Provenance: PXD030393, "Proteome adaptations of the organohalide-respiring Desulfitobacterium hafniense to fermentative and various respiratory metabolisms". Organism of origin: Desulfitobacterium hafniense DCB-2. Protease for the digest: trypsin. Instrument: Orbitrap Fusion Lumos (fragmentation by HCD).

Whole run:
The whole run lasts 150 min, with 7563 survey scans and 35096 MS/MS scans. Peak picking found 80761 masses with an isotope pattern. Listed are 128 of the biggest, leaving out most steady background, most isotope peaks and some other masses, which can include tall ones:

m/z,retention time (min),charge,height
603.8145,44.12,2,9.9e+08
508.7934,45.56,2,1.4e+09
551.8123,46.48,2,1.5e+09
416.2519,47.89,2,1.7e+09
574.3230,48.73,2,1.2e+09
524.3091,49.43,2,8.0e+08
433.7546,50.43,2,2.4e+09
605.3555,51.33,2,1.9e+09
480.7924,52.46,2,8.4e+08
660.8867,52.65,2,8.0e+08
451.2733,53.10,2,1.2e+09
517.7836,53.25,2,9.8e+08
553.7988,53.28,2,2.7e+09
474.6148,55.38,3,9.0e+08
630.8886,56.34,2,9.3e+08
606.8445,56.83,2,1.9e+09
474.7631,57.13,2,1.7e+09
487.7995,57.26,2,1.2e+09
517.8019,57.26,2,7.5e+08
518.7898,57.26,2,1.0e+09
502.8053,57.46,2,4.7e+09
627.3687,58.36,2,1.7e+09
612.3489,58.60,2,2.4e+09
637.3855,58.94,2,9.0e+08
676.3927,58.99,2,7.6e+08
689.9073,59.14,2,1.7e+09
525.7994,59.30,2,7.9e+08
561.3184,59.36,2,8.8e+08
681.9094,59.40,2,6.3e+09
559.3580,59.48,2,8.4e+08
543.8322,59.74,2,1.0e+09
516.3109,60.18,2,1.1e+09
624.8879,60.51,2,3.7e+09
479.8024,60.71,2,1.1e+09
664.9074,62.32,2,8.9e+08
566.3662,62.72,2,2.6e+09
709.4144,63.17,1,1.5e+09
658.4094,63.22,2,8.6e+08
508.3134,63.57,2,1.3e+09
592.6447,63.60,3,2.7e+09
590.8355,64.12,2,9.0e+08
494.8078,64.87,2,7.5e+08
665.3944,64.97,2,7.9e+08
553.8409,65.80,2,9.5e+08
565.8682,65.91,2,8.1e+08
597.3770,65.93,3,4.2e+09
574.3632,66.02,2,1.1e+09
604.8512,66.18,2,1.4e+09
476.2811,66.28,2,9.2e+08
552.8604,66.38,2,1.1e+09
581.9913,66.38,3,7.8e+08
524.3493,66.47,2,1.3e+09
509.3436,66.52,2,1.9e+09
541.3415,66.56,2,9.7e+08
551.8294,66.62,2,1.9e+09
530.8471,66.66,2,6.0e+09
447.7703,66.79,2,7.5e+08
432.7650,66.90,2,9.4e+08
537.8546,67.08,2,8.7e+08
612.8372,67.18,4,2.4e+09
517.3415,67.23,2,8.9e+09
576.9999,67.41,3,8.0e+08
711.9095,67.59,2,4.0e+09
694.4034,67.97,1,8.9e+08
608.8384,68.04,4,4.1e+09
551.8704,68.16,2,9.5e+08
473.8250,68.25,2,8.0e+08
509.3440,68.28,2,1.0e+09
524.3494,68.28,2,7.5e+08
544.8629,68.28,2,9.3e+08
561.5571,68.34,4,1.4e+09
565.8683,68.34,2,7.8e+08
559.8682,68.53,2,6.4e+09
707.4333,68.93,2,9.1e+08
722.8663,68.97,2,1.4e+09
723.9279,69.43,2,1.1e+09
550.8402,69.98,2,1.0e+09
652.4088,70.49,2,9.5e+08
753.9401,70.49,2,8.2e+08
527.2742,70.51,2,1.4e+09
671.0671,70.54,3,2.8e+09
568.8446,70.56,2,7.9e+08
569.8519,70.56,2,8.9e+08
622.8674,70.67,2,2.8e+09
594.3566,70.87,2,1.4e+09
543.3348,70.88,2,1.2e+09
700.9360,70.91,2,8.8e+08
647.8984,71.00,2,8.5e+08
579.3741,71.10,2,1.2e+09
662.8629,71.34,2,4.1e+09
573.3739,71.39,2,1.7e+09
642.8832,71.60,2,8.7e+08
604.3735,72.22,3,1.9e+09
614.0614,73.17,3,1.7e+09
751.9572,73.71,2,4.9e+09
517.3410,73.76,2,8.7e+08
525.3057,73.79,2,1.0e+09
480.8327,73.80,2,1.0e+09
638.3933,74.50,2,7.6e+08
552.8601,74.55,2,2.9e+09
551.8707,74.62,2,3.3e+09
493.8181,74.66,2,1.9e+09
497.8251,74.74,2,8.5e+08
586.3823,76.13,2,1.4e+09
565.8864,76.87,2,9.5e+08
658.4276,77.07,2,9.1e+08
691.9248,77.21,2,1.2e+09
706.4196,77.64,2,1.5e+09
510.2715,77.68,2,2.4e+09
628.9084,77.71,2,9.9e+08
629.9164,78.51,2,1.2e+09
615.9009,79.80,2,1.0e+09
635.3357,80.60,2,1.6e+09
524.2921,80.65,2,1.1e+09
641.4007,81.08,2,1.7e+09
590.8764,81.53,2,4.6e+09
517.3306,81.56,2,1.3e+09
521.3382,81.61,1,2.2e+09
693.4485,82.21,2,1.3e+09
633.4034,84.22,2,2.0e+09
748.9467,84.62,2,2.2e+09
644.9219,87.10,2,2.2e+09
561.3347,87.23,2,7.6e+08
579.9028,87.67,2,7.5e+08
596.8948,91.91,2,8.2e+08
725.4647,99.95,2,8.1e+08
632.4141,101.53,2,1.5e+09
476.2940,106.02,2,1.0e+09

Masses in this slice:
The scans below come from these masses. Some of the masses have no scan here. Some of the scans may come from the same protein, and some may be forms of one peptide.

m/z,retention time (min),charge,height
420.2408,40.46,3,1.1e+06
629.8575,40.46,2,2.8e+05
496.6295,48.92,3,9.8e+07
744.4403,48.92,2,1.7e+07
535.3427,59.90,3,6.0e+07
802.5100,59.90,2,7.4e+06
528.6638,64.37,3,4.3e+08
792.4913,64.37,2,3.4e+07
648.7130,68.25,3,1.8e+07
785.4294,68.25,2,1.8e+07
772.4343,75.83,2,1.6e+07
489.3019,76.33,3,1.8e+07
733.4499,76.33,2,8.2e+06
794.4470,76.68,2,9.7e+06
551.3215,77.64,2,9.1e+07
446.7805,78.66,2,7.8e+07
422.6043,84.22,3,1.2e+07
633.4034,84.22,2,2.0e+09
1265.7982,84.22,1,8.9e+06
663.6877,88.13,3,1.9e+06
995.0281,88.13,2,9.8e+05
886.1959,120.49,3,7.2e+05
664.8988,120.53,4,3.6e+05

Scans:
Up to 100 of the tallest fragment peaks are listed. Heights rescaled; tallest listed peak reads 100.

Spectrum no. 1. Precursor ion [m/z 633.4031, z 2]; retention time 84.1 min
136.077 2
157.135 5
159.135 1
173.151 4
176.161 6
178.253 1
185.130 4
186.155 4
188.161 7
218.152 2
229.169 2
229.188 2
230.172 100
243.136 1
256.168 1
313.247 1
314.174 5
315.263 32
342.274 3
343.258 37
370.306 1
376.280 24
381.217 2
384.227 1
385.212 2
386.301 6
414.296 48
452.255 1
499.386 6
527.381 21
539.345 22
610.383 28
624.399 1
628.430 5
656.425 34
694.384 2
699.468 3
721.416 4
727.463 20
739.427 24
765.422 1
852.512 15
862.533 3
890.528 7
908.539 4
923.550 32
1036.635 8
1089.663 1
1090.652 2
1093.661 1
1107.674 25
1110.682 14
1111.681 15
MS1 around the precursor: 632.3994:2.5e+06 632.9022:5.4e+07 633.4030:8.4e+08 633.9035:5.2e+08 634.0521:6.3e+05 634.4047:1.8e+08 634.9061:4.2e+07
Peptide: (tmt)-IAIEAYK(tmt)
Conf.: very strong, 99%
Source protein: Carbon monoxide dehydrogenase (Dhaf_2798, B8FXA3)
Fragment annotation: 136.077 = imm. Y, 157.135 = internal AI-CO, 185.130 = internal AI, 230.172 = intact tag, 243.136 = internal IE, 314.174 = internal AIE, 315.263 = a1, 343.258 = b1, 376.280 = y1, 385.212 = internal AIEA, 386.301 = a2, 414.296 = b2, 499.386 = a3, 527.381 = b3, 539.345 = y2, 610.383 = y3, 624.399 = parent-H2O²⁺, 628.430 = a4, 656.425 = b4, 699.468 = a5, 721.416 = y4-H2O, 727.463 = b5, 739.427 = y4, 852.512 = y5, 862.533 = a6, 890.528 = b6, 923.550 = y6

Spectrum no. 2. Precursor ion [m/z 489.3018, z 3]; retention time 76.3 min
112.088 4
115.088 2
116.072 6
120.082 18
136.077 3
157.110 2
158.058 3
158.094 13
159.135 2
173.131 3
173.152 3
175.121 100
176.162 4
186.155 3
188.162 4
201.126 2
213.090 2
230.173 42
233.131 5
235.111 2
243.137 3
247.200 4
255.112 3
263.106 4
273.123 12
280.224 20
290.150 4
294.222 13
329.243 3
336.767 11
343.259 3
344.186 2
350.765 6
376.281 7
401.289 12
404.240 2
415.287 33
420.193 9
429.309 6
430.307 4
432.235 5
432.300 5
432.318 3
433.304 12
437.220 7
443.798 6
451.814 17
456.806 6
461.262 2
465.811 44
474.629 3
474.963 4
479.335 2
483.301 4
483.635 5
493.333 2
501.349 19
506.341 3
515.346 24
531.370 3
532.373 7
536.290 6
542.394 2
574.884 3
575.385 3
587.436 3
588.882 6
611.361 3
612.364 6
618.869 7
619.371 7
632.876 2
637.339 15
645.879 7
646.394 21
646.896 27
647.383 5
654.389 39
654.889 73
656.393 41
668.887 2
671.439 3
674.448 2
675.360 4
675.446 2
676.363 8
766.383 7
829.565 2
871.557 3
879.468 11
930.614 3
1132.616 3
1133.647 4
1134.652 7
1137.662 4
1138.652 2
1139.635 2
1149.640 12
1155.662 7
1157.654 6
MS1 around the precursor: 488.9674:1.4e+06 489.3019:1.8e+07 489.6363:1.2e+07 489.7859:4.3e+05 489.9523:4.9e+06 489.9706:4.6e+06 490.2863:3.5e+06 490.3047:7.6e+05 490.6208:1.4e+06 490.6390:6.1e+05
Peptide: (tmt)-K(tmt)LETVFDR
Conf.: very strong, 99%
Source protein: Carbon monoxide dehydrogenase (Dhaf_2798, B8FXA3)
Fragment annotation: 112.088 = imm. R-NH3, 120.082 = imm. F, 157.110 = y1-H2O, 158.094 = y1-NH3, 175.121 = y1, 230.173 = intact tag, 273.123 = y2-NH3, 290.150 = y2, 294.222 = b1²⁺, 344.186 = internal LET, 350.765 = b2²⁺, 415.287 = b3²⁺, 420.193 = y3-NH3, 437.220 = y3, 456.806 = b4-H2O²⁺, 465.811 = b4²⁺, 483.301 = parent-H2O³⁺, 483.635 = parent-H2O³⁺+i, 506.341 = b5-H2O²⁺, 515.346 = b5²⁺, 536.290 = y4, 587.436 = b1, 588.882 = b6²⁺, 637.339 = y5, 646.394 = b7²⁺, 646.896 = b7²⁺+i, 766.383 = y6, 829.565 = b3, 879.468 = y7, 930.614 = b4

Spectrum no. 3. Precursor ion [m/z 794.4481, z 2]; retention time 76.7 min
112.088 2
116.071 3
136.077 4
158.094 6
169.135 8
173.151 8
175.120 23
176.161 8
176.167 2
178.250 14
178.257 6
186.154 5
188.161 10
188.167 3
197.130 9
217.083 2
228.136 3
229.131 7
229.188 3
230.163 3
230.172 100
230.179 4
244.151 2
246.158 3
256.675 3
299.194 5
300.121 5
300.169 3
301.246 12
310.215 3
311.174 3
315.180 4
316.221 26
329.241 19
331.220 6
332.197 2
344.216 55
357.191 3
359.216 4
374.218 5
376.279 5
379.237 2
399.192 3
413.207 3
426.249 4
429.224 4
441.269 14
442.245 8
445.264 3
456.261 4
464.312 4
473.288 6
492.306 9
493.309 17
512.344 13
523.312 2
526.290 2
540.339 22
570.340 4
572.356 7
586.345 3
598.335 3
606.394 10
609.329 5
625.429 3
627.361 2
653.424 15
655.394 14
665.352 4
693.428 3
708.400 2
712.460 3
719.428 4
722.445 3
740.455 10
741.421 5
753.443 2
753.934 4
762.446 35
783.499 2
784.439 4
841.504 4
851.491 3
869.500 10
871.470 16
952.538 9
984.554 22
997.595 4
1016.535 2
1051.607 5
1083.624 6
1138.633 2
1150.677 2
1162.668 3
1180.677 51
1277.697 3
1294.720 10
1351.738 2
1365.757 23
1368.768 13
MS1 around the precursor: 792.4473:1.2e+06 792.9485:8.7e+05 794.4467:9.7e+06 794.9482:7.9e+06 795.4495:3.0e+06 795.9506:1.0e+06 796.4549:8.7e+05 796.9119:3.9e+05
Peptide: (tmt)-NPVLSEM(ox)VVGAAR
Conf.: very strong, 99%
Source protein: Carbon monoxide dehydrogenase (Dhaf_2798, B8FXA3)
Fragment annotation: 112.088 = imm. R-NH3, 158.094 = y1-NH3, 175.120 = y1, 228.136 = internal VGA, 229.131 = y2-NH3, 230.172 = intact tag, 246.158 = y2, 300.169 = y3-NH3, 310.215 = internal PVL, 316.221 = a1, 344.216 = b1, 357.191 = y4-NH3, 374.218 = y4, 441.269 = b2, 456.261 = y5-NH3, 473.288 = y5, 512.344 = a3, 523.312 = b3-NH3, 526.290 = internal PVLSE, 540.339 = b3, 572.356 = y6, 625.429 = a4, 653.424 = b4, 655.394 = y7-CH4SO, 712.460 = a5, 722.445 = b5-H2O, 740.455 = b5, 762.446 = parent-CH4SO²⁺, 784.439 = y8-CH4SO, 841.504 = a6, 851.491 = b6-H2O, 869.500 = b6, 871.470 = y9-CH4SO, 952.538 = b7-CH4SO, 984.554 = y10-CH4SO, 1016.535 = b7, 1051.607 = b8-CH4SO, 1083.624 = y11-CH4SO, 1150.677 = b9-CH4SO, 1180.677 = y12-CH4SO

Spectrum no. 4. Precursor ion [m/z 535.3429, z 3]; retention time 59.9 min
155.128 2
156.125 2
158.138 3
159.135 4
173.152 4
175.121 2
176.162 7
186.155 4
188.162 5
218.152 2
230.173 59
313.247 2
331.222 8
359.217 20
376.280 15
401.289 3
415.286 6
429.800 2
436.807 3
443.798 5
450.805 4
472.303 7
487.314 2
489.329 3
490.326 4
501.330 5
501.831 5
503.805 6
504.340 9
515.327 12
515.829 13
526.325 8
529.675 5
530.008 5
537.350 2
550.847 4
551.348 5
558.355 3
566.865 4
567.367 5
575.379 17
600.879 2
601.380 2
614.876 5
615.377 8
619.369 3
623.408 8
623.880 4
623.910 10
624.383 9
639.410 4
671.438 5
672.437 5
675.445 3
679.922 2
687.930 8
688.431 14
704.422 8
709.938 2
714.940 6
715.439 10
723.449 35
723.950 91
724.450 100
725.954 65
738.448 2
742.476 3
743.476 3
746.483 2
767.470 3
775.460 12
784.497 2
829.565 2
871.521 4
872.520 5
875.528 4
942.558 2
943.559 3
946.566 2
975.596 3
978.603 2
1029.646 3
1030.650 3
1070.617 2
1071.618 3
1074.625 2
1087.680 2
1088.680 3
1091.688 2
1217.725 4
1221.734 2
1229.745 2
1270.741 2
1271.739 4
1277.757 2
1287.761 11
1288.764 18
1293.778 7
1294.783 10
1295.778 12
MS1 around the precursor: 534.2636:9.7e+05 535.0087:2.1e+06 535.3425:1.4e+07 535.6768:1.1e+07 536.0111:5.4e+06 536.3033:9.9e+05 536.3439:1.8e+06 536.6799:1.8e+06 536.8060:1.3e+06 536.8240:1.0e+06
Peptide: (tmt)-ELK(tmt)AEAQK(tmt)
Conf.: very strong, 99%
Source protein: Carbon monoxide dehydrogenase (Dhaf_2798, B8FXA3)
Fragment annotation: 230.173 = intact tag, 331.222 = a1, 359.217 = b1, 376.280 = y1, 415.286 = b3²⁺, 450.805 = b4²⁺, 472.303 = b2, 487.314 = y2-NH3, 504.340 = y2, 515.327 = b5²⁺, 515.829 = b5²⁺+i, 550.847 = b6²⁺, 551.348 = b6²⁺+i, 558.355 = y3-NH3, 566.865 = y6²⁺, 567.367 = y6²⁺+i, 575.379 = y3, 614.876 = b7²⁺, 615.377 = b7²⁺+i, 623.408 = y7²⁺, 623.910 = y7²⁺+i, 704.422 = y4, 775.460 = y5, 829.565 = b3, 1029.646 = b5, 1030.650 = b5+i

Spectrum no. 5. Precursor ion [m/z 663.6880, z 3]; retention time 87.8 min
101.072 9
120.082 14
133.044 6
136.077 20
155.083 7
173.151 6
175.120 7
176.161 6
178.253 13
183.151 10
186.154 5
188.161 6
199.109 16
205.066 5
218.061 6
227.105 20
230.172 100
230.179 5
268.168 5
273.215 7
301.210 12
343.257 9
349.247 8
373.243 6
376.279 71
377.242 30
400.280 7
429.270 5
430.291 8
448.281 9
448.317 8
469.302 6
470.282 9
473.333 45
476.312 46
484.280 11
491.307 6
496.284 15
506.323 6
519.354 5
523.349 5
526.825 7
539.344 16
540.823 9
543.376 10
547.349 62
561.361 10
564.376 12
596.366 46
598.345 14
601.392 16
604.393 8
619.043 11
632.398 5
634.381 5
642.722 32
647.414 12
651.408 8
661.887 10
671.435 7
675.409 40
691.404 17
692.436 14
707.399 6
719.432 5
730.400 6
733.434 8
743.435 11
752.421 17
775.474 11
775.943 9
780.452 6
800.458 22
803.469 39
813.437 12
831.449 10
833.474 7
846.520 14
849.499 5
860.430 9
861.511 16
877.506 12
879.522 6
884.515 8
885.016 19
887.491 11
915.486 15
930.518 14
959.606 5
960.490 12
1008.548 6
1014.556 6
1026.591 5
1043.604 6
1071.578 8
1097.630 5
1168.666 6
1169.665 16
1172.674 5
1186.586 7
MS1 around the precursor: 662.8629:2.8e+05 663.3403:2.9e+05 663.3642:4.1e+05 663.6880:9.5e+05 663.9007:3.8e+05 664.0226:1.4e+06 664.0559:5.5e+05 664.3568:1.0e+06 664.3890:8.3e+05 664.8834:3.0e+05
Peptide: (tmt)-FVAQQPQ(deam)C(cam)GFGYK(tmt)
Conf.: strong, 95%
Source protein: Carbon monoxide dehydrogenase (Dhaf_2798, B8FXA3)
Fragment annotation: 101.072 = imm. Q, 120.082 = imm. F, 133.044 = imm. C(cam), 136.077 = imm. Y, 230.172 = intact tag, 349.247 = a1, 376.279 = y1, 377.242 = b1, 448.317 = a2, 476.312 = b2, 519.354 = a3, 539.344 = y2, 547.349 = b3, 596.366 = y3, 647.414 = a4, 675.409 = b4, 743.435 = y4, 775.474 = a5, 800.458 = y5, 803.469 = b5, 960.490 = y6, 1186.586 = y8

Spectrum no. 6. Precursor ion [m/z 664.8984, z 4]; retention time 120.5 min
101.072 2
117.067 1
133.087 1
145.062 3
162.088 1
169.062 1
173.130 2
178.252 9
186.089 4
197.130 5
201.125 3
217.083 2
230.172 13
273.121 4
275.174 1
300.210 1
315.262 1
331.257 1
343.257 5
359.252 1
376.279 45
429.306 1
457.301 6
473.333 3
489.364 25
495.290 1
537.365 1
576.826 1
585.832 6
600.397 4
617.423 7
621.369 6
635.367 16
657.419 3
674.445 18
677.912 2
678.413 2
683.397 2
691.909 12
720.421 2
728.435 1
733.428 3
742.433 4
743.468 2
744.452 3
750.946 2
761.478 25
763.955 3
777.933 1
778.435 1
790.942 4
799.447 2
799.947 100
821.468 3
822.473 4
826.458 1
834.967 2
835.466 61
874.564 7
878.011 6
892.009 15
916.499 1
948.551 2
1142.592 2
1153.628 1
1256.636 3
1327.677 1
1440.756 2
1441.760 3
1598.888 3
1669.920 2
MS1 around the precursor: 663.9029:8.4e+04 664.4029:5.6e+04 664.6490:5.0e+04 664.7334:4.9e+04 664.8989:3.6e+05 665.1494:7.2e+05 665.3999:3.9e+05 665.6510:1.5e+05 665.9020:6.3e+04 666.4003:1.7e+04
Peptide: (tmt)-INPERPFSVLTDAILSGQIK(tmt)
Conf.: very strong, 99%
Source protein: Carbon monoxide dehydrogenase (Dhaf_2798, B8FXA3)
Fragment annotation: 101.072 = imm. Q, 117.067 = internal SG-CO, 145.062 = internal SG, 173.130 = internal LS-CO, 186.089 = internal GQ, 201.125 = internal LS, 217.083 = internal TD, 230.172 = intact tag, 273.121 = internal SGQ, 315.262 = a1, 343.257 = b1, 359.252 = y1-NH3, 376.279 = y1, 429.306 = a2, 457.301 = b2, 489.364 = y2, 576.826 = b8-H2O²⁺, 585.832 = b8²⁺, 600.397 = y3-NH3, 617.423 = y3, 635.367 = b9²⁺, 657.419 = y4-NH3, 674.445 = y4, 683.397 = b4, 691.909 = b10²⁺, 733.428 = b11-H2O²⁺, 742.433 = b11²⁺, 743.468 = y5-H2O, 744.452 = y5-NH3, 761.478 = y5, 790.942 = b12-H2O²⁺, 799.947 = b12²⁺, 822.473 = b5-NH3, 826.458 = b13-H2O²⁺, 835.466 = b13²⁺, 874.564 = y6, 892.009 = b14²⁺, 948.551 = b15²⁺, 1153.628 = b8-NH3, 1598.888 = b12, 1669.920 = b13

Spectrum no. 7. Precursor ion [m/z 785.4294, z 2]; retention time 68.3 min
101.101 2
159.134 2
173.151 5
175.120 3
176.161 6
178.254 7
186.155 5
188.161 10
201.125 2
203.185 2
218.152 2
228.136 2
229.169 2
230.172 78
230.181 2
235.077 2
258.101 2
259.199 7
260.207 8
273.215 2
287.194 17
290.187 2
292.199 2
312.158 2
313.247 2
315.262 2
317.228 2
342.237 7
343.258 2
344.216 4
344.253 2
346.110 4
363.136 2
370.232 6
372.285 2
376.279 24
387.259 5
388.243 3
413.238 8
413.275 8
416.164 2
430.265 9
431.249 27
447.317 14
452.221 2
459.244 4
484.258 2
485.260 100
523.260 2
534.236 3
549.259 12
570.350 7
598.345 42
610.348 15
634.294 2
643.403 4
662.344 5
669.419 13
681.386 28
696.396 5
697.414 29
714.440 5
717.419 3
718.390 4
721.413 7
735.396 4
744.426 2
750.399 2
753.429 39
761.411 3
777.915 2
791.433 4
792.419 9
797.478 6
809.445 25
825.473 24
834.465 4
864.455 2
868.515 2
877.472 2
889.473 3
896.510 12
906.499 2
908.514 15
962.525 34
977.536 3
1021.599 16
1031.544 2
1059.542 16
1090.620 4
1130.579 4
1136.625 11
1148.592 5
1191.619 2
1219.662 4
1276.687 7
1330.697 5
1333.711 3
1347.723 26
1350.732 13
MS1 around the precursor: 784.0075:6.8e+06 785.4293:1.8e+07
Peptide: (tmt)-GM(ox)DLVQAM(diox)AK(tmt)
Conf.: strong, 90%
Source protein: Carbon monoxide dehydrogenase (Dhaf_2798, B8FXA3)
Fragment annotation: 230.172 = intact tag, 259.199 = a1, 287.194 = b1, 363.136 = internal QAM(diox), 370.232 = b2-CH4SO, 376.279 = y1, 447.317 = y2, 485.260 = b3-CH4SO, 549.259 = b3, 598.345 = b4-CH4SO, 610.348 = y3, 662.344 = b4, 681.386 = y4, 697.414 = b5-CH4SO, 753.429 = parent-CH4SO²⁺, 761.411 = b5, 792.419 = y5-NH3, 809.445 = y5, 825.473 = b6-CH4SO, 889.473 = b6, 896.510 = b7-CH4SO, 908.514 = y6, 1021.599 = y7, 1059.542 = b8-CH4SO, 1130.579 = b9-CH4SO, 1136.625 = y8, 1219.662 = y9-CH4SO

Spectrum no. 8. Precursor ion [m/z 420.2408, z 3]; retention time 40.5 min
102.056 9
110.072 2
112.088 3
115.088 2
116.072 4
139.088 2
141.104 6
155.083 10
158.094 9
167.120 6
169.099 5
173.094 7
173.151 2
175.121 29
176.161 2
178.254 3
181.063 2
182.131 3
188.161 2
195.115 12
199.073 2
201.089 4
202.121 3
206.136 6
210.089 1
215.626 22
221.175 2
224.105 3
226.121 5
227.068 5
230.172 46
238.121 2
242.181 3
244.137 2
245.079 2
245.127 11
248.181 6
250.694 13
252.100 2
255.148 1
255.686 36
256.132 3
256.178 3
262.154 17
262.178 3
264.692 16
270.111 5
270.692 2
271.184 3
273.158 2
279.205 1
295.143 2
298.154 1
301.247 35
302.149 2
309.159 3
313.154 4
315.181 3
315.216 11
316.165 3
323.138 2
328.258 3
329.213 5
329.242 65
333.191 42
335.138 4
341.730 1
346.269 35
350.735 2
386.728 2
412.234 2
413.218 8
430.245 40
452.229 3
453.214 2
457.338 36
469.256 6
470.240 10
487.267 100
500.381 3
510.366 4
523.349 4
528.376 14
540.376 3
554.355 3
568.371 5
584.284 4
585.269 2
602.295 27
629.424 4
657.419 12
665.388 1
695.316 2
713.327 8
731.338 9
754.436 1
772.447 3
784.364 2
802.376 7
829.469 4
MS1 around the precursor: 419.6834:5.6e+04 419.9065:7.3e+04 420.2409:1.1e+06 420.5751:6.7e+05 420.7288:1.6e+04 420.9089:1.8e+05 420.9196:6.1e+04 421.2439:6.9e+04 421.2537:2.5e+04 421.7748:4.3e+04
Peptide: VK(tmt)AEDGPASR
Conf.: very strong, 99%
Source protein: Carbon monoxide dehydrogenase (Dhaf_2798, B8FXA3)
Fragment annotation: 102.056 = imm. E, 112.088 = imm. R-NH3, 141.104 = internal PA-CO, 155.083 = internal GP, 158.094 = y1-NH3, 169.099 = internal PA, 173.094 = internal AE-CO, 175.121 = y1, 201.089 = internal AE, 215.626 = y4²⁺, 226.121 = internal GPA, 227.068 = internal ED-H2O, 230.172 = intact tag, 238.121 = internal PAS-H2O, 244.137 = y5²⁺, 245.079 = internal ED, 245.127 = y2-NH3, 255.686 = b3-H2O²⁺, 256.132 = internal PAS, 256.178 = b3-NH3²⁺, 262.154 = y2, 264.692 = b3²⁺, 270.111 = internal DGP, 313.154 = internal GPAS, 315.181 = y3-H2O, 316.165 = y3-NH3, 329.213 = b4²⁺, 333.191 = y3, 386.728 = b5²⁺, 412.234 = y4-H2O, 413.218 = y4-NH3, 430.245 = y4, 457.338 = b2, 469.256 = y5-H2O, 470.240 = y5-NH3, 487.267 = y5, 500.381 = a3, 510.366 = b3-H2O, 528.376 = b3, 584.284 = y6-H2O, 585.269 = y6-NH3, 602.295 = y6, 629.424 = a4, 657.419 = b4, 713.327 = y7-H2O, 731.338 = y7, 754.436 = b5-H2O, 772.447 = b5, 784.364 = y8-H2O, 802.376 = y8, 829.469 = b6

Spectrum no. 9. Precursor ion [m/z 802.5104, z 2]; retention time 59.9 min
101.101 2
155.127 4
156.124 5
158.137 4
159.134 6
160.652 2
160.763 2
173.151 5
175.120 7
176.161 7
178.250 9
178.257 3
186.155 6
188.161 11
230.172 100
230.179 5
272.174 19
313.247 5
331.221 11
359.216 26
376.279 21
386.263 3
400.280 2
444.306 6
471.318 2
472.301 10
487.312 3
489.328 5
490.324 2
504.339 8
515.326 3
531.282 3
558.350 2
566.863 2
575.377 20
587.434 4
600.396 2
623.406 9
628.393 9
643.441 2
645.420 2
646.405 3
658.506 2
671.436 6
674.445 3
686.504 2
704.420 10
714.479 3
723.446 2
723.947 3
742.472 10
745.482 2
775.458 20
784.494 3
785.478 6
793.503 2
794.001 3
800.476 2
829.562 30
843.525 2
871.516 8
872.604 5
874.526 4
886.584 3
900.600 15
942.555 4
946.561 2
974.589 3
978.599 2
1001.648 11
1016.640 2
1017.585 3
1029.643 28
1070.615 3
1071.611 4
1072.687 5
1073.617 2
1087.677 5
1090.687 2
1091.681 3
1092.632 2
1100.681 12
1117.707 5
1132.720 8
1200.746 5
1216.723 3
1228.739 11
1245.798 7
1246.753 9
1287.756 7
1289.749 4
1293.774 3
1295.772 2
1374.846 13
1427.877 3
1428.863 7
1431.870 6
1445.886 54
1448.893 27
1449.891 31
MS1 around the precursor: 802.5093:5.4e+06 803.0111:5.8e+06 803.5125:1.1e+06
The same neutral mass as scan 4, in a different charge state and at about the same time. Shared peaks include scan 4's b5²⁺, y1, y2, y3, y4, y5, y6²⁺ and y7²⁺.
Peptide: (tmt)-ELK(tmt)AEAQK(tmt)
Conf.: very strong, 99%
Source protein: Carbon monoxide dehydrogenase (Dhaf_2798, B8FXA3)
Fragment annotation: 230.172 = intact tag, 331.221 = a1, 359.216 = b1, 376.279 = y1, 444.306 = a2, 472.301 = b2, 487.312 = y2-NH3, 504.339 = y2, 515.326 = b5²⁺, 558.350 = y3-NH3, 566.863 = y6²⁺, 575.377 = y3, 623.406 = y7²⁺, 671.436 = internal LK(tmt)AE, 704.420 = y4, 775.458 = y5, 793.503 = parent-H2O²⁺, 794.001 = parent-NH3²⁺, 829.562 = b3, 872.604 = a4, 900.600 = b4, 1001.648 = a5, 1029.643 = b5, 1072.687 = a6, 1100.681 = b6, 1132.720 = y6, 1200.746 = a7, 1228.739 = b7, 1245.798 = y7

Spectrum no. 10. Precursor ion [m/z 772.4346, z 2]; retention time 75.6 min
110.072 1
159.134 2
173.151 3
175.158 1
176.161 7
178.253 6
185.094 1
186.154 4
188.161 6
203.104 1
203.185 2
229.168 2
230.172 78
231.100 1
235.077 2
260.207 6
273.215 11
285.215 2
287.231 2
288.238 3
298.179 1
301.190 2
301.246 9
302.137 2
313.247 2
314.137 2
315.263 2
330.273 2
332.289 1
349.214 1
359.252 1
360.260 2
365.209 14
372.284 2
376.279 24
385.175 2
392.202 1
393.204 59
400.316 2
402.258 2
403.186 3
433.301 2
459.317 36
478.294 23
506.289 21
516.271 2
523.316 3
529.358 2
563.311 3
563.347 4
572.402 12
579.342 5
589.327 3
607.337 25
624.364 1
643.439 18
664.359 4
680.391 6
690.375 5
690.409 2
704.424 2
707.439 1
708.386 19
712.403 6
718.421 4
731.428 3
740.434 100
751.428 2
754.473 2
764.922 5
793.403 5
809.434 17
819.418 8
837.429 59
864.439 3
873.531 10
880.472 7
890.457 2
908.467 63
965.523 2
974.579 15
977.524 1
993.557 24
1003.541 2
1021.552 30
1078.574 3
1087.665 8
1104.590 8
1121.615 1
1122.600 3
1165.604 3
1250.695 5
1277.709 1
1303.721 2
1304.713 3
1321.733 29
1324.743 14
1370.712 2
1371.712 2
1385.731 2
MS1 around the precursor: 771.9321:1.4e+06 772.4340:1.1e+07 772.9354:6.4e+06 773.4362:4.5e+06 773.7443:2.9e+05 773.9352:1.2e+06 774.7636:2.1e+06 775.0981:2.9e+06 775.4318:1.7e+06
Peptide: (tmt)-M(diox)ITTEAIM(ox)K(tmt)
Conf.: strong, 90%
Source protein: Carbon monoxide dehydrogenase (Dhaf_2798, B8FXA3)
Fragment annotation: 230.172 = intact tag, 302.137 = internal TEA, 359.252 = y1-NH3, 365.209 = a1, 376.279 = y1, 393.204 = b1, 403.186 = internal TTEA, 459.317 = y2-CH4SO, 478.294 = a2, 506.289 = b2, 523.316 = y2, 572.402 = y3-CH4SO, 579.342 = a3, 589.327 = b3-H2O, 607.337 = b3, 643.439 = y4-CH4SO, 680.391 = a4, 690.375 = b4-H2O, 690.409 = y4-NH3, 707.439 = y4, 708.386 = b4, 740.434 = parent-CH4SO²⁺, 809.434 = a5, 819.418 = b5-H2O, 837.429 = b5, 873.531 = y6-CH4SO, 880.472 = a6, 890.457 = b6-H2O, 908.467 = b6, 974.579 = y7-CH4SO, 993.557 = a7, 1003.541 = b7-H2O, 1021.552 = b7, 1087.665 = y8-CH4SO, 1104.590 = b8-CH4SO

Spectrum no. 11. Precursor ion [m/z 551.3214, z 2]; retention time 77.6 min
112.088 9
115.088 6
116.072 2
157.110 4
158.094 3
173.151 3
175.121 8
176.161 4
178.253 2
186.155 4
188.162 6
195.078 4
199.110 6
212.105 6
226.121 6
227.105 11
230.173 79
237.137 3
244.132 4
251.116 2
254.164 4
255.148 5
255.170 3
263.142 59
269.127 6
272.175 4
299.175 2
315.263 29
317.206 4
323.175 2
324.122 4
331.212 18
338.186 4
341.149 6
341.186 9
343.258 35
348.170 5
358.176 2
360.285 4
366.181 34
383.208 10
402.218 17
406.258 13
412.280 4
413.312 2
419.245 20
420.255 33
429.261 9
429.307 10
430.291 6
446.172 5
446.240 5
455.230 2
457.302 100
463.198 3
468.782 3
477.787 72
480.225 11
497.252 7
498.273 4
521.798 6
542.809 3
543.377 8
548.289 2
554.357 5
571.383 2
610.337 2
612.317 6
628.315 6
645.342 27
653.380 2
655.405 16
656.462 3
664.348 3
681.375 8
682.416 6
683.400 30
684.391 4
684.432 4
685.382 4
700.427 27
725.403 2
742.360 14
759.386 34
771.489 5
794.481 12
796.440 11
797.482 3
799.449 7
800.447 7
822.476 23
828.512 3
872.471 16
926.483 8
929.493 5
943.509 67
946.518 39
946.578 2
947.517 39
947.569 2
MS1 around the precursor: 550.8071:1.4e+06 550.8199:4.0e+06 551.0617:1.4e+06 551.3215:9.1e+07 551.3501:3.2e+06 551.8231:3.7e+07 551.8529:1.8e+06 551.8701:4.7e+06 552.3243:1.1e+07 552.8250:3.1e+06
Relative to scan 6, the neutral mass is about 1554.94 Da lighter. The peaks in common include scan 6's b1, b2 and b4.
Peptide: (tmt)-INPERPF
Conf.: very strong, 99%
Source protein: Carbon monoxide dehydrogenase (Dhaf_2798, B8FXA3)
Fragment annotation: 112.088 = imm. R-NH3, 230.173 = intact tag, 263.142 = y2, 315.263 = a1, 323.175 = y5²⁺, 341.149 = internal NPE, 343.258 = b1, 383.208 = internal PER, 402.218 = y3-NH3, 419.245 = y3, 420.255 = b5²⁺, 429.307 = a2, 457.302 = b2, 468.782 = b6²⁺, 497.252 = internal NPER, 542.809 = parent-NH3²⁺, 548.289 = y4, 554.357 = b3, 628.315 = y5-NH3, 645.342 = y5, 655.405 = a4, 683.400 = b4, 742.360 = y6-NH3, 759.386 = y6, 822.476 = b5-NH3

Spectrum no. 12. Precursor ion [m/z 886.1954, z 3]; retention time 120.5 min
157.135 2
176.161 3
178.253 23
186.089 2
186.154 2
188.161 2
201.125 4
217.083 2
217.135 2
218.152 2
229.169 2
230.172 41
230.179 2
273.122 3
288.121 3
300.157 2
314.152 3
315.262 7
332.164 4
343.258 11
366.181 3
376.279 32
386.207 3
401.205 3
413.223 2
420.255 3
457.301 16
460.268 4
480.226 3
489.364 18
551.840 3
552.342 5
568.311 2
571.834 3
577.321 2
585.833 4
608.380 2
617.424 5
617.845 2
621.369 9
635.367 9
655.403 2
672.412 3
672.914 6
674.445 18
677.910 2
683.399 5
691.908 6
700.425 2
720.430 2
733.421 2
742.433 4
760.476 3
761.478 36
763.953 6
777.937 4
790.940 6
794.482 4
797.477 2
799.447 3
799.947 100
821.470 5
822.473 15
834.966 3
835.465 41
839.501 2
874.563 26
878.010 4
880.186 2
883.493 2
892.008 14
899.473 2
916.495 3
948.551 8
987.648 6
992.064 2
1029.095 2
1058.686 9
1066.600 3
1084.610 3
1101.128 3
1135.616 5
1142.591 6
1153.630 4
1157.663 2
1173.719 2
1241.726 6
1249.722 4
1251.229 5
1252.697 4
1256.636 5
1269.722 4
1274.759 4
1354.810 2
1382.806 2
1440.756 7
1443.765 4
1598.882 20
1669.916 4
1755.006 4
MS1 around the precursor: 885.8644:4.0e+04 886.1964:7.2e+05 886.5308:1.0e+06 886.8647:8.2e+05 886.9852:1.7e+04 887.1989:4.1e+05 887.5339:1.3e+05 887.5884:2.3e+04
Same neutral mass as scan 6, at another charge and at about the same time. Recurring here: that scan's b14²⁺, b15²⁺, y1, y2, y3, y4, y5 and y6.
Peptide: (tmt)-INPERPFSVLTDAILSGQIK(tmt)
Conf.: very strong, 99%
Source protein: Carbon monoxide dehydrogenase (Dhaf_2798, B8FXA3)
Fragment annotation: 186.089 = internal GQ, 201.125 = internal LS, 217.083 = internal TD, 230.172 = intact tag, 273.122 = internal SGQ, 288.121 = internal TDA, 300.157 = internal DAI, 314.152 = internal PFS-H2O, 315.262 = a1, 332.164 = internal PFS, 343.258 = b1, 376.279 = y1, 386.207 = internal LSGQ, 401.205 = internal LTDA, 420.255 = b5²⁺, 457.301 = b2, 460.268 = b6-NH3²⁺, 489.364 = y2, 577.321 = b8-NH3²⁺, 585.833 = b8²⁺, 617.424 = y3, 635.367 = b9²⁺, 655.403 = a4, 674.445 = y4, 683.399 = b4, 691.908 = b10²⁺, 733.421 = b11-H2O²⁺, 742.433 = b11²⁺, 761.478 = y5, 790.940 = b12-H2O²⁺, 799.947 = b12²⁺, 822.473 = b5-NH3, 835.465 = b13²⁺, 839.501 = b5, 874.563 = y6, 880.186 = parent-H2O³⁺, 883.493 = b14-NH3²⁺, 892.008 = b14²⁺, 948.551 = b15²⁺, 987.648 = y7, 992.064 = b16²⁺, 1058.686 = y8, 1066.600 = b7-NH3, 1084.610 = b18²⁺, 1153.630 = b8-NH3, 1157.663 = y19²⁺, 1173.719 = y9, 1241.726 = a9, 1252.697 = b9-NH3, 1269.722 = b9, 1274.759 = y10, 1354.810 = a10, 1382.806 = b10, 1598.882 = b12, 1669.916 = b13

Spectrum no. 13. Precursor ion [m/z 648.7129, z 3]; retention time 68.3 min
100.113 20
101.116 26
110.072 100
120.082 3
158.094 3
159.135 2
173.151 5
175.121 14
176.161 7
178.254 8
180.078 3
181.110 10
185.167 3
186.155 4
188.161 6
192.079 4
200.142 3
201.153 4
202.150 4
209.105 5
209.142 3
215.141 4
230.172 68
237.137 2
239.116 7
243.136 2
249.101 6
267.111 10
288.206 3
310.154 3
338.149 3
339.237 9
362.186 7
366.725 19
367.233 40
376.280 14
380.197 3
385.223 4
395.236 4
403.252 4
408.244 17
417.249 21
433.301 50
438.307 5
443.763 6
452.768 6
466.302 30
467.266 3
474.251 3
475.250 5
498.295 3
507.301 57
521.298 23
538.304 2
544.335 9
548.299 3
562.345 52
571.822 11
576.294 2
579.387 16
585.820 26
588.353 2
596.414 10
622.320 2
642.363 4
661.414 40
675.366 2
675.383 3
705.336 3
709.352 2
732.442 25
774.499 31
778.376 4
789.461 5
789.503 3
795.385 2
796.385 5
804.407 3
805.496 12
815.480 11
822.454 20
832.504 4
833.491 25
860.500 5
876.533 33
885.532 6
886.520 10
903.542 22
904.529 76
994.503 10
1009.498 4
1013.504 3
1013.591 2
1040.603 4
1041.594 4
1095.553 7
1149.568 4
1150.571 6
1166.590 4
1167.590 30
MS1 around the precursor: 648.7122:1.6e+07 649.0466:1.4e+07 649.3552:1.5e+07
Peptide: (tmt)-HVLH(ox)TAHELVEGK(tmt)
Conf.: moderate, 75%
Source protein: Carbon monoxide dehydrogenase (Dhaf_2798, B8FXA3), if the peptide is right
Fragment annotation: 110.072 = imm. H, 181.110 = internal AH-CO, 209.105 = internal AH, 215.141 = internal EL-CO, 230.172 = intact tag, 239.116 = internal HE-CO, 243.136 = internal EL, 249.101 = internal HE-H2O, 267.111 = internal HE, 310.154 = internal TAH, 338.149 = internal AHE, 339.237 = a1, 362.186 = internal HEL-H2O, 366.725 = b4²⁺, 367.233 = b1, 376.280 = y1, 380.197 = internal HEL, 408.244 = b5-H2O²⁺, 417.249 = b5²⁺, 433.301 = y2, 438.307 = a2, 443.763 = b6-H2O²⁺, 452.768 = b6²⁺, 466.302 = b2, 467.266 = internal VLH(ox)T, 521.298 = b7²⁺, 544.335 = y3-H2O, 562.345 = y3, 579.387 = b3, 585.820 = b8²⁺, 642.363 = b9²⁺, 661.414 = y4, 732.442 = b4, 774.499 = y5, 789.461 = y12²⁺, 805.496 = a5, 815.480 = b5-H2O, 833.491 = b5, 876.533 = a6, 885.532 = y6-H2O, 886.520 = b6-H2O, 903.542 = y6, 904.529 = b6, 1013.591 = a7, 1040.603 = y7, 1041.594 = b7

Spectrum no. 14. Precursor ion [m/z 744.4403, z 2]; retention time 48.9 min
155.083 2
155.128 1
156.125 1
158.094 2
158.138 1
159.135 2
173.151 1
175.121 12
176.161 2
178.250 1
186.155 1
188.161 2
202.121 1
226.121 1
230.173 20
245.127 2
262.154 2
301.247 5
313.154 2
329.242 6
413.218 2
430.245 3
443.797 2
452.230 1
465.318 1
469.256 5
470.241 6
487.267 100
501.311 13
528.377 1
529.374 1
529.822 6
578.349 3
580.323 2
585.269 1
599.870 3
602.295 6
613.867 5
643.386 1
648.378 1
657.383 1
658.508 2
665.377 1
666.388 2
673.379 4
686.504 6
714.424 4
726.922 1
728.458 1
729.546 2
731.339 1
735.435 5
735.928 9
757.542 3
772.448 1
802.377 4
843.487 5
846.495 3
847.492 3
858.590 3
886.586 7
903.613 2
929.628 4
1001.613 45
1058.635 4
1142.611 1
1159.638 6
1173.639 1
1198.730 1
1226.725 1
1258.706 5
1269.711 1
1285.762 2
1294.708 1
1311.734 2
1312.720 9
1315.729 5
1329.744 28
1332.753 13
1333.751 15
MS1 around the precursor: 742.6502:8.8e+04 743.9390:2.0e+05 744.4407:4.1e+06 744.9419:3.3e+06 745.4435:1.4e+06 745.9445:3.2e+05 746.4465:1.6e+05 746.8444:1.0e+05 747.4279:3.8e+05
Relative to scan 8, the neutral mass is about 229.17 Da heavier. The peaks in common include scan 8's y1, y2, y4, y5, y6, y7 and y8. Shifted by that mass, divided by the ion's charge: that scan's b2 to 686.504, b3 to 757.542, b4 to 886.586, b5 to 1001.613, b5²⁺ to 501.311.
Peptide: (tmt)-VK(tmt)AEDGPASR
Conf.: very strong, 99%
Source protein: Carbon monoxide dehydrogenase (Dhaf_2798, B8FXA3)
Fragment annotation: 155.083 = internal GP, 158.094 = y1-NH3, 175.121 = y1, 226.121 = internal GPA, 230.173 = intact tag, 245.127 = y2-NH3, 262.154 = y2, 301.247 = a1, 313.154 = internal GPAS, 329.242 = b1, 413.218 = y4-NH3, 430.245 = y4, 469.256 = y5-H2O, 470.241 = y5-NH3, 487.267 = y5, 501.311 = b5²⁺, 529.822 = b6²⁺, 578.349 = b7²⁺, 580.323 = y9²⁺, 585.269 = y6-NH3, 602.295 = y6, 613.867 = b8²⁺, 648.378 = b9-H2O²⁺, 657.383 = b9²⁺, 658.508 = a2, 673.379 = internal K(tmt)AED, 686.504 = b2, 729.546 = a3, 731.339 = y7, 735.435 = parent-H2O²⁺, 735.928 = parent-NH3²⁺, 757.542 = b3, 802.377 = y8, 858.590 = a4, 886.586 = b4, 1001.613 = b5, 1058.635 = b6, 1142.611 = y9-NH3, 1159.638 = y9, 1198.730 = a8, 1226.725 = b8

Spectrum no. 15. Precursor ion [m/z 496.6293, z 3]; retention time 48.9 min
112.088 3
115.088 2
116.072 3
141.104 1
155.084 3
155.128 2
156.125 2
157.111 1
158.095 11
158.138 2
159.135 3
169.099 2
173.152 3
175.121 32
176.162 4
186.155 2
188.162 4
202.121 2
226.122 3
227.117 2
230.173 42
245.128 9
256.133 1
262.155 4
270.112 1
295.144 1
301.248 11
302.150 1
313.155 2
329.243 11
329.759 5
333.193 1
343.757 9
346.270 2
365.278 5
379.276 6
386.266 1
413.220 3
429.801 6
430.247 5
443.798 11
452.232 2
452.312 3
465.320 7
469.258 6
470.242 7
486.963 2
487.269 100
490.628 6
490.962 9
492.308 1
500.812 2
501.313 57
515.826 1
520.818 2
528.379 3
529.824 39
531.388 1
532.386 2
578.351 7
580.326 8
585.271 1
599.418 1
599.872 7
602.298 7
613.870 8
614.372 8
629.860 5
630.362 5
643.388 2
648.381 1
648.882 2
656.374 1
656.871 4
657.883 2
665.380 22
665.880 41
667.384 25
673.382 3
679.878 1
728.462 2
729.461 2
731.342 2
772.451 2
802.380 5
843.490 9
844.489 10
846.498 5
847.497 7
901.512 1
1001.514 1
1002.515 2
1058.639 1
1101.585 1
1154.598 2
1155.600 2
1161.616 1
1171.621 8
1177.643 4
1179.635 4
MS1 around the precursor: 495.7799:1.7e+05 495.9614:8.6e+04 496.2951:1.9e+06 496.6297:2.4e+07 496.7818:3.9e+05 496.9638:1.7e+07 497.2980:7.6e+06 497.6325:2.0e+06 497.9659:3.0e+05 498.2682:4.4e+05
Same neutral mass as scan 14, at another charge and at about the same time. Shared peaks include scan 14's y1, y2, y4, y5, y6, y7, y8 and y9²⁺.
Peptide: (tmt)-VK(tmt)AEDGPASR
Conf.: very strong, 99%
Source protein: Carbon monoxide dehydrogenase (Dhaf_2798, B8FXA3)
Fragment annotation: 112.088 = imm. R-NH3, 141.104 = internal PA-CO, 155.084 = internal GP, 157.111 = y1-H2O, 158.095 = y1-NH3, 169.099 = internal PA, 175.121 = y1, 226.122 = internal GPA, 230.173 = intact tag, 245.128 = y2-NH3, 256.133 = internal PAS, 262.155 = y2, 270.112 = internal DGP, 301.248 = a1, 313.155 = internal GPAS, 329.243 = b1, 333.193 = y3, 343.757 = b2²⁺, 379.276 = b3²⁺, 413.220 = y4-NH3, 430.247 = y4, 443.798 = b4²⁺, 469.258 = y5-H2O, 470.242 = y5-NH3, 487.269 = y5, 490.628 = parent-H2O³⁺, 490.962 = parent-H2O³⁺+i, 492.308 = b5-H2O²⁺, 501.313 = b5²⁺, 520.818 = b6-H2O²⁺, 529.824 = b6²⁺, 578.351 = b7²⁺, 580.326 = y9²⁺, 585.271 = y6-NH3, 602.298 = y6, 613.870 = b8²⁺, 614.372 = b8²⁺+i, 648.381 = b9-H2O²⁺, 648.882 = b9-H2O²⁺+i, 673.382 = internal K(tmt)AED, 731.342 = y7, 802.380 = y8, 1058.639 = b6

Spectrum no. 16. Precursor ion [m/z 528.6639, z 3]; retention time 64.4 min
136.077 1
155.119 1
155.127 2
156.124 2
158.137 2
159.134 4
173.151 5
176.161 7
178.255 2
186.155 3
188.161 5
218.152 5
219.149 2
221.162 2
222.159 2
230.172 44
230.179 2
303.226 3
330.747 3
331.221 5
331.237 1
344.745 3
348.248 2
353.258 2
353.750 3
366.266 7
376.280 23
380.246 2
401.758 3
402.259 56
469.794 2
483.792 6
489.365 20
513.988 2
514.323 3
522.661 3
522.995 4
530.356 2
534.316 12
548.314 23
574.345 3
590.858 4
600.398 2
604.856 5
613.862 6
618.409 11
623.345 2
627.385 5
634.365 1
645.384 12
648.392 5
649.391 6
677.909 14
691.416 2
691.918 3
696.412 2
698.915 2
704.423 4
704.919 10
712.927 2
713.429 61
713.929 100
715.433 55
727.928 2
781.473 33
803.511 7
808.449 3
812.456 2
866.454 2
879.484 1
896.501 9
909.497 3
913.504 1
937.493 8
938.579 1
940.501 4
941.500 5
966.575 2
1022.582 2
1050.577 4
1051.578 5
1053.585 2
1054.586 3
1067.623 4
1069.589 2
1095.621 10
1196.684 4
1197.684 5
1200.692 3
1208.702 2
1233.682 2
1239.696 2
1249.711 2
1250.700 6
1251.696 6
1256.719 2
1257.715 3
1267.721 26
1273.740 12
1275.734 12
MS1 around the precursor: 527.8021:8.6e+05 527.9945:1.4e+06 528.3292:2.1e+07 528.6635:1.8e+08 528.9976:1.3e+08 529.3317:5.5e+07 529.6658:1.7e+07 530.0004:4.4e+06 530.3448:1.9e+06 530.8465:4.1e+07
Peptide: (tmt)-TK(tmt)DYEIK(tmt)
Conf.: very strong, 99%
Source protein: Carbon monoxide dehydrogenase (Dhaf_2798, B8FXA3)
Fragment annotation: 136.077 = imm. Y, 230.172 = intact tag, 303.226 = a1, 331.221 = b1, 344.745 = b2²⁺, 376.280 = y1, 402.259 = b3²⁺, 483.792 = b4²⁺, 489.365 = y2, 522.661 = parent-H2O³⁺, 522.995 = parent-H2O³⁺+i, 548.314 = b5²⁺, 600.398 = y3-H2O, 604.856 = b6²⁺, 618.409 = y3, 627.385 = y6²⁺, 781.473 = y4, 803.511 = b3, 896.501 = y5, 938.579 = a4, 966.575 = b4, 1067.623 = a5, 1095.621 = b5, 1208.702 = b6

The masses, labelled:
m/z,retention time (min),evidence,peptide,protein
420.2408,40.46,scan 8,VK(tmt)AEDGPASR,Carbon monoxide dehydrogenase (B8FXA3)
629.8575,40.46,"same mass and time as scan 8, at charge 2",VK(tmt)AEDGPASR,Carbon monoxide dehydrogenase (B8FXA3)
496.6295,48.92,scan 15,(tmt)-VK(tmt)AEDGPASR,Carbon monoxide dehydrogenase (B8FXA3)
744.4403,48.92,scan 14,(tmt)-VK(tmt)AEDGPASR,Carbon monoxide dehydrogenase (B8FXA3)
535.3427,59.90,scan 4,(tmt)-ELK(tmt)AEAQK(tmt),Carbon monoxide dehydrogenase (B8FXA3)
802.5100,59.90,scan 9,(tmt)-ELK(tmt)AEAQK(tmt),Carbon monoxide dehydrogenase (B8FXA3)
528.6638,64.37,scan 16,(tmt)-TK(tmt)DYEIK(tmt),Carbon monoxide dehydrogenase (B8FXA3)
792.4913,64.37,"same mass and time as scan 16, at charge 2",(tmt)-TK(tmt)DYEIK(tmt),Carbon monoxide dehydrogenase (B8FXA3)
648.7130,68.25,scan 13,(tmt)-HVLH(ox)TAHELVEGK(tmt) (uncertain),"Carbon monoxide dehydrogenase (B8FXA3), if the peptide is right"
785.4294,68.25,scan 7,(tmt)-GM(ox)DLVQAM(diox)AK(tmt),Carbon monoxide dehydrogenase (B8FXA3)
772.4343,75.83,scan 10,(tmt)-M(diox)ITTEAIM(ox)K(tmt),Carbon monoxide dehydrogenase (B8FXA3)
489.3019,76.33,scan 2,(tmt)-K(tmt)LETVFDR,Carbon monoxide dehydrogenase (B8FXA3)
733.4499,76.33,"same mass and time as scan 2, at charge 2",(tmt)-K(tmt)LETVFDR,Carbon monoxide dehydrogenase (B8FXA3)
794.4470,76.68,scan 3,(tmt)-NPVLSEM(ox)VVGAAR,Carbon monoxide dehydrogenase (B8FXA3)
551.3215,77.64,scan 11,(tmt)-INPERPF,Carbon monoxide dehydrogenase (B8FXA3)
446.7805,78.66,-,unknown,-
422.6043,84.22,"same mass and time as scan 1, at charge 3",(tmt)-IAIEAYK(tmt),Carbon monoxide dehydrogenase (B8FXA3)
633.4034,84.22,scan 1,(tmt)-IAIEAYK(tmt),Carbon monoxide dehydrogenase (B8FXA3)
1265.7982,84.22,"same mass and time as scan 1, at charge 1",(tmt)-IAIEAYK(tmt),Carbon monoxide dehydrogenase (B8FXA3)
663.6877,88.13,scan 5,(tmt)-FVAQQPQ(deam)C(cam)GFGYK(tmt),Carbon monoxide dehydrogenase (B8FXA3)
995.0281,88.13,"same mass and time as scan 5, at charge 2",(tmt)-FVAQQPQ(deam)C(cam)GFGYK(tmt),Carbon monoxide dehydrogenase (B8FXA3)
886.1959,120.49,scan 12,(tmt)-INPERPFSVLTDAILSGQIK(tmt),Carbon monoxide dehydrogenase (B8FXA3)
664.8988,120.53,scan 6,(tmt)-INPERPFSVLTDAILSGQIK(tmt),Carbon monoxide dehydrogenase (B8FXA3)

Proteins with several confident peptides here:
- Scans 1, 2, 3, 4, 5, 6, 7, 8, 9, 10, 11, 12, 14, 15 and 16: 11 peptides of Carbon monoxide dehydrogenase (Dhaf_2798, B8FXA3). These scans cover residues 44-64, 78-87, 132-138, 283-303, 370-378, 402-408, 440-459 and 554-563 of its 672 residues. Scan 13 may belong here too.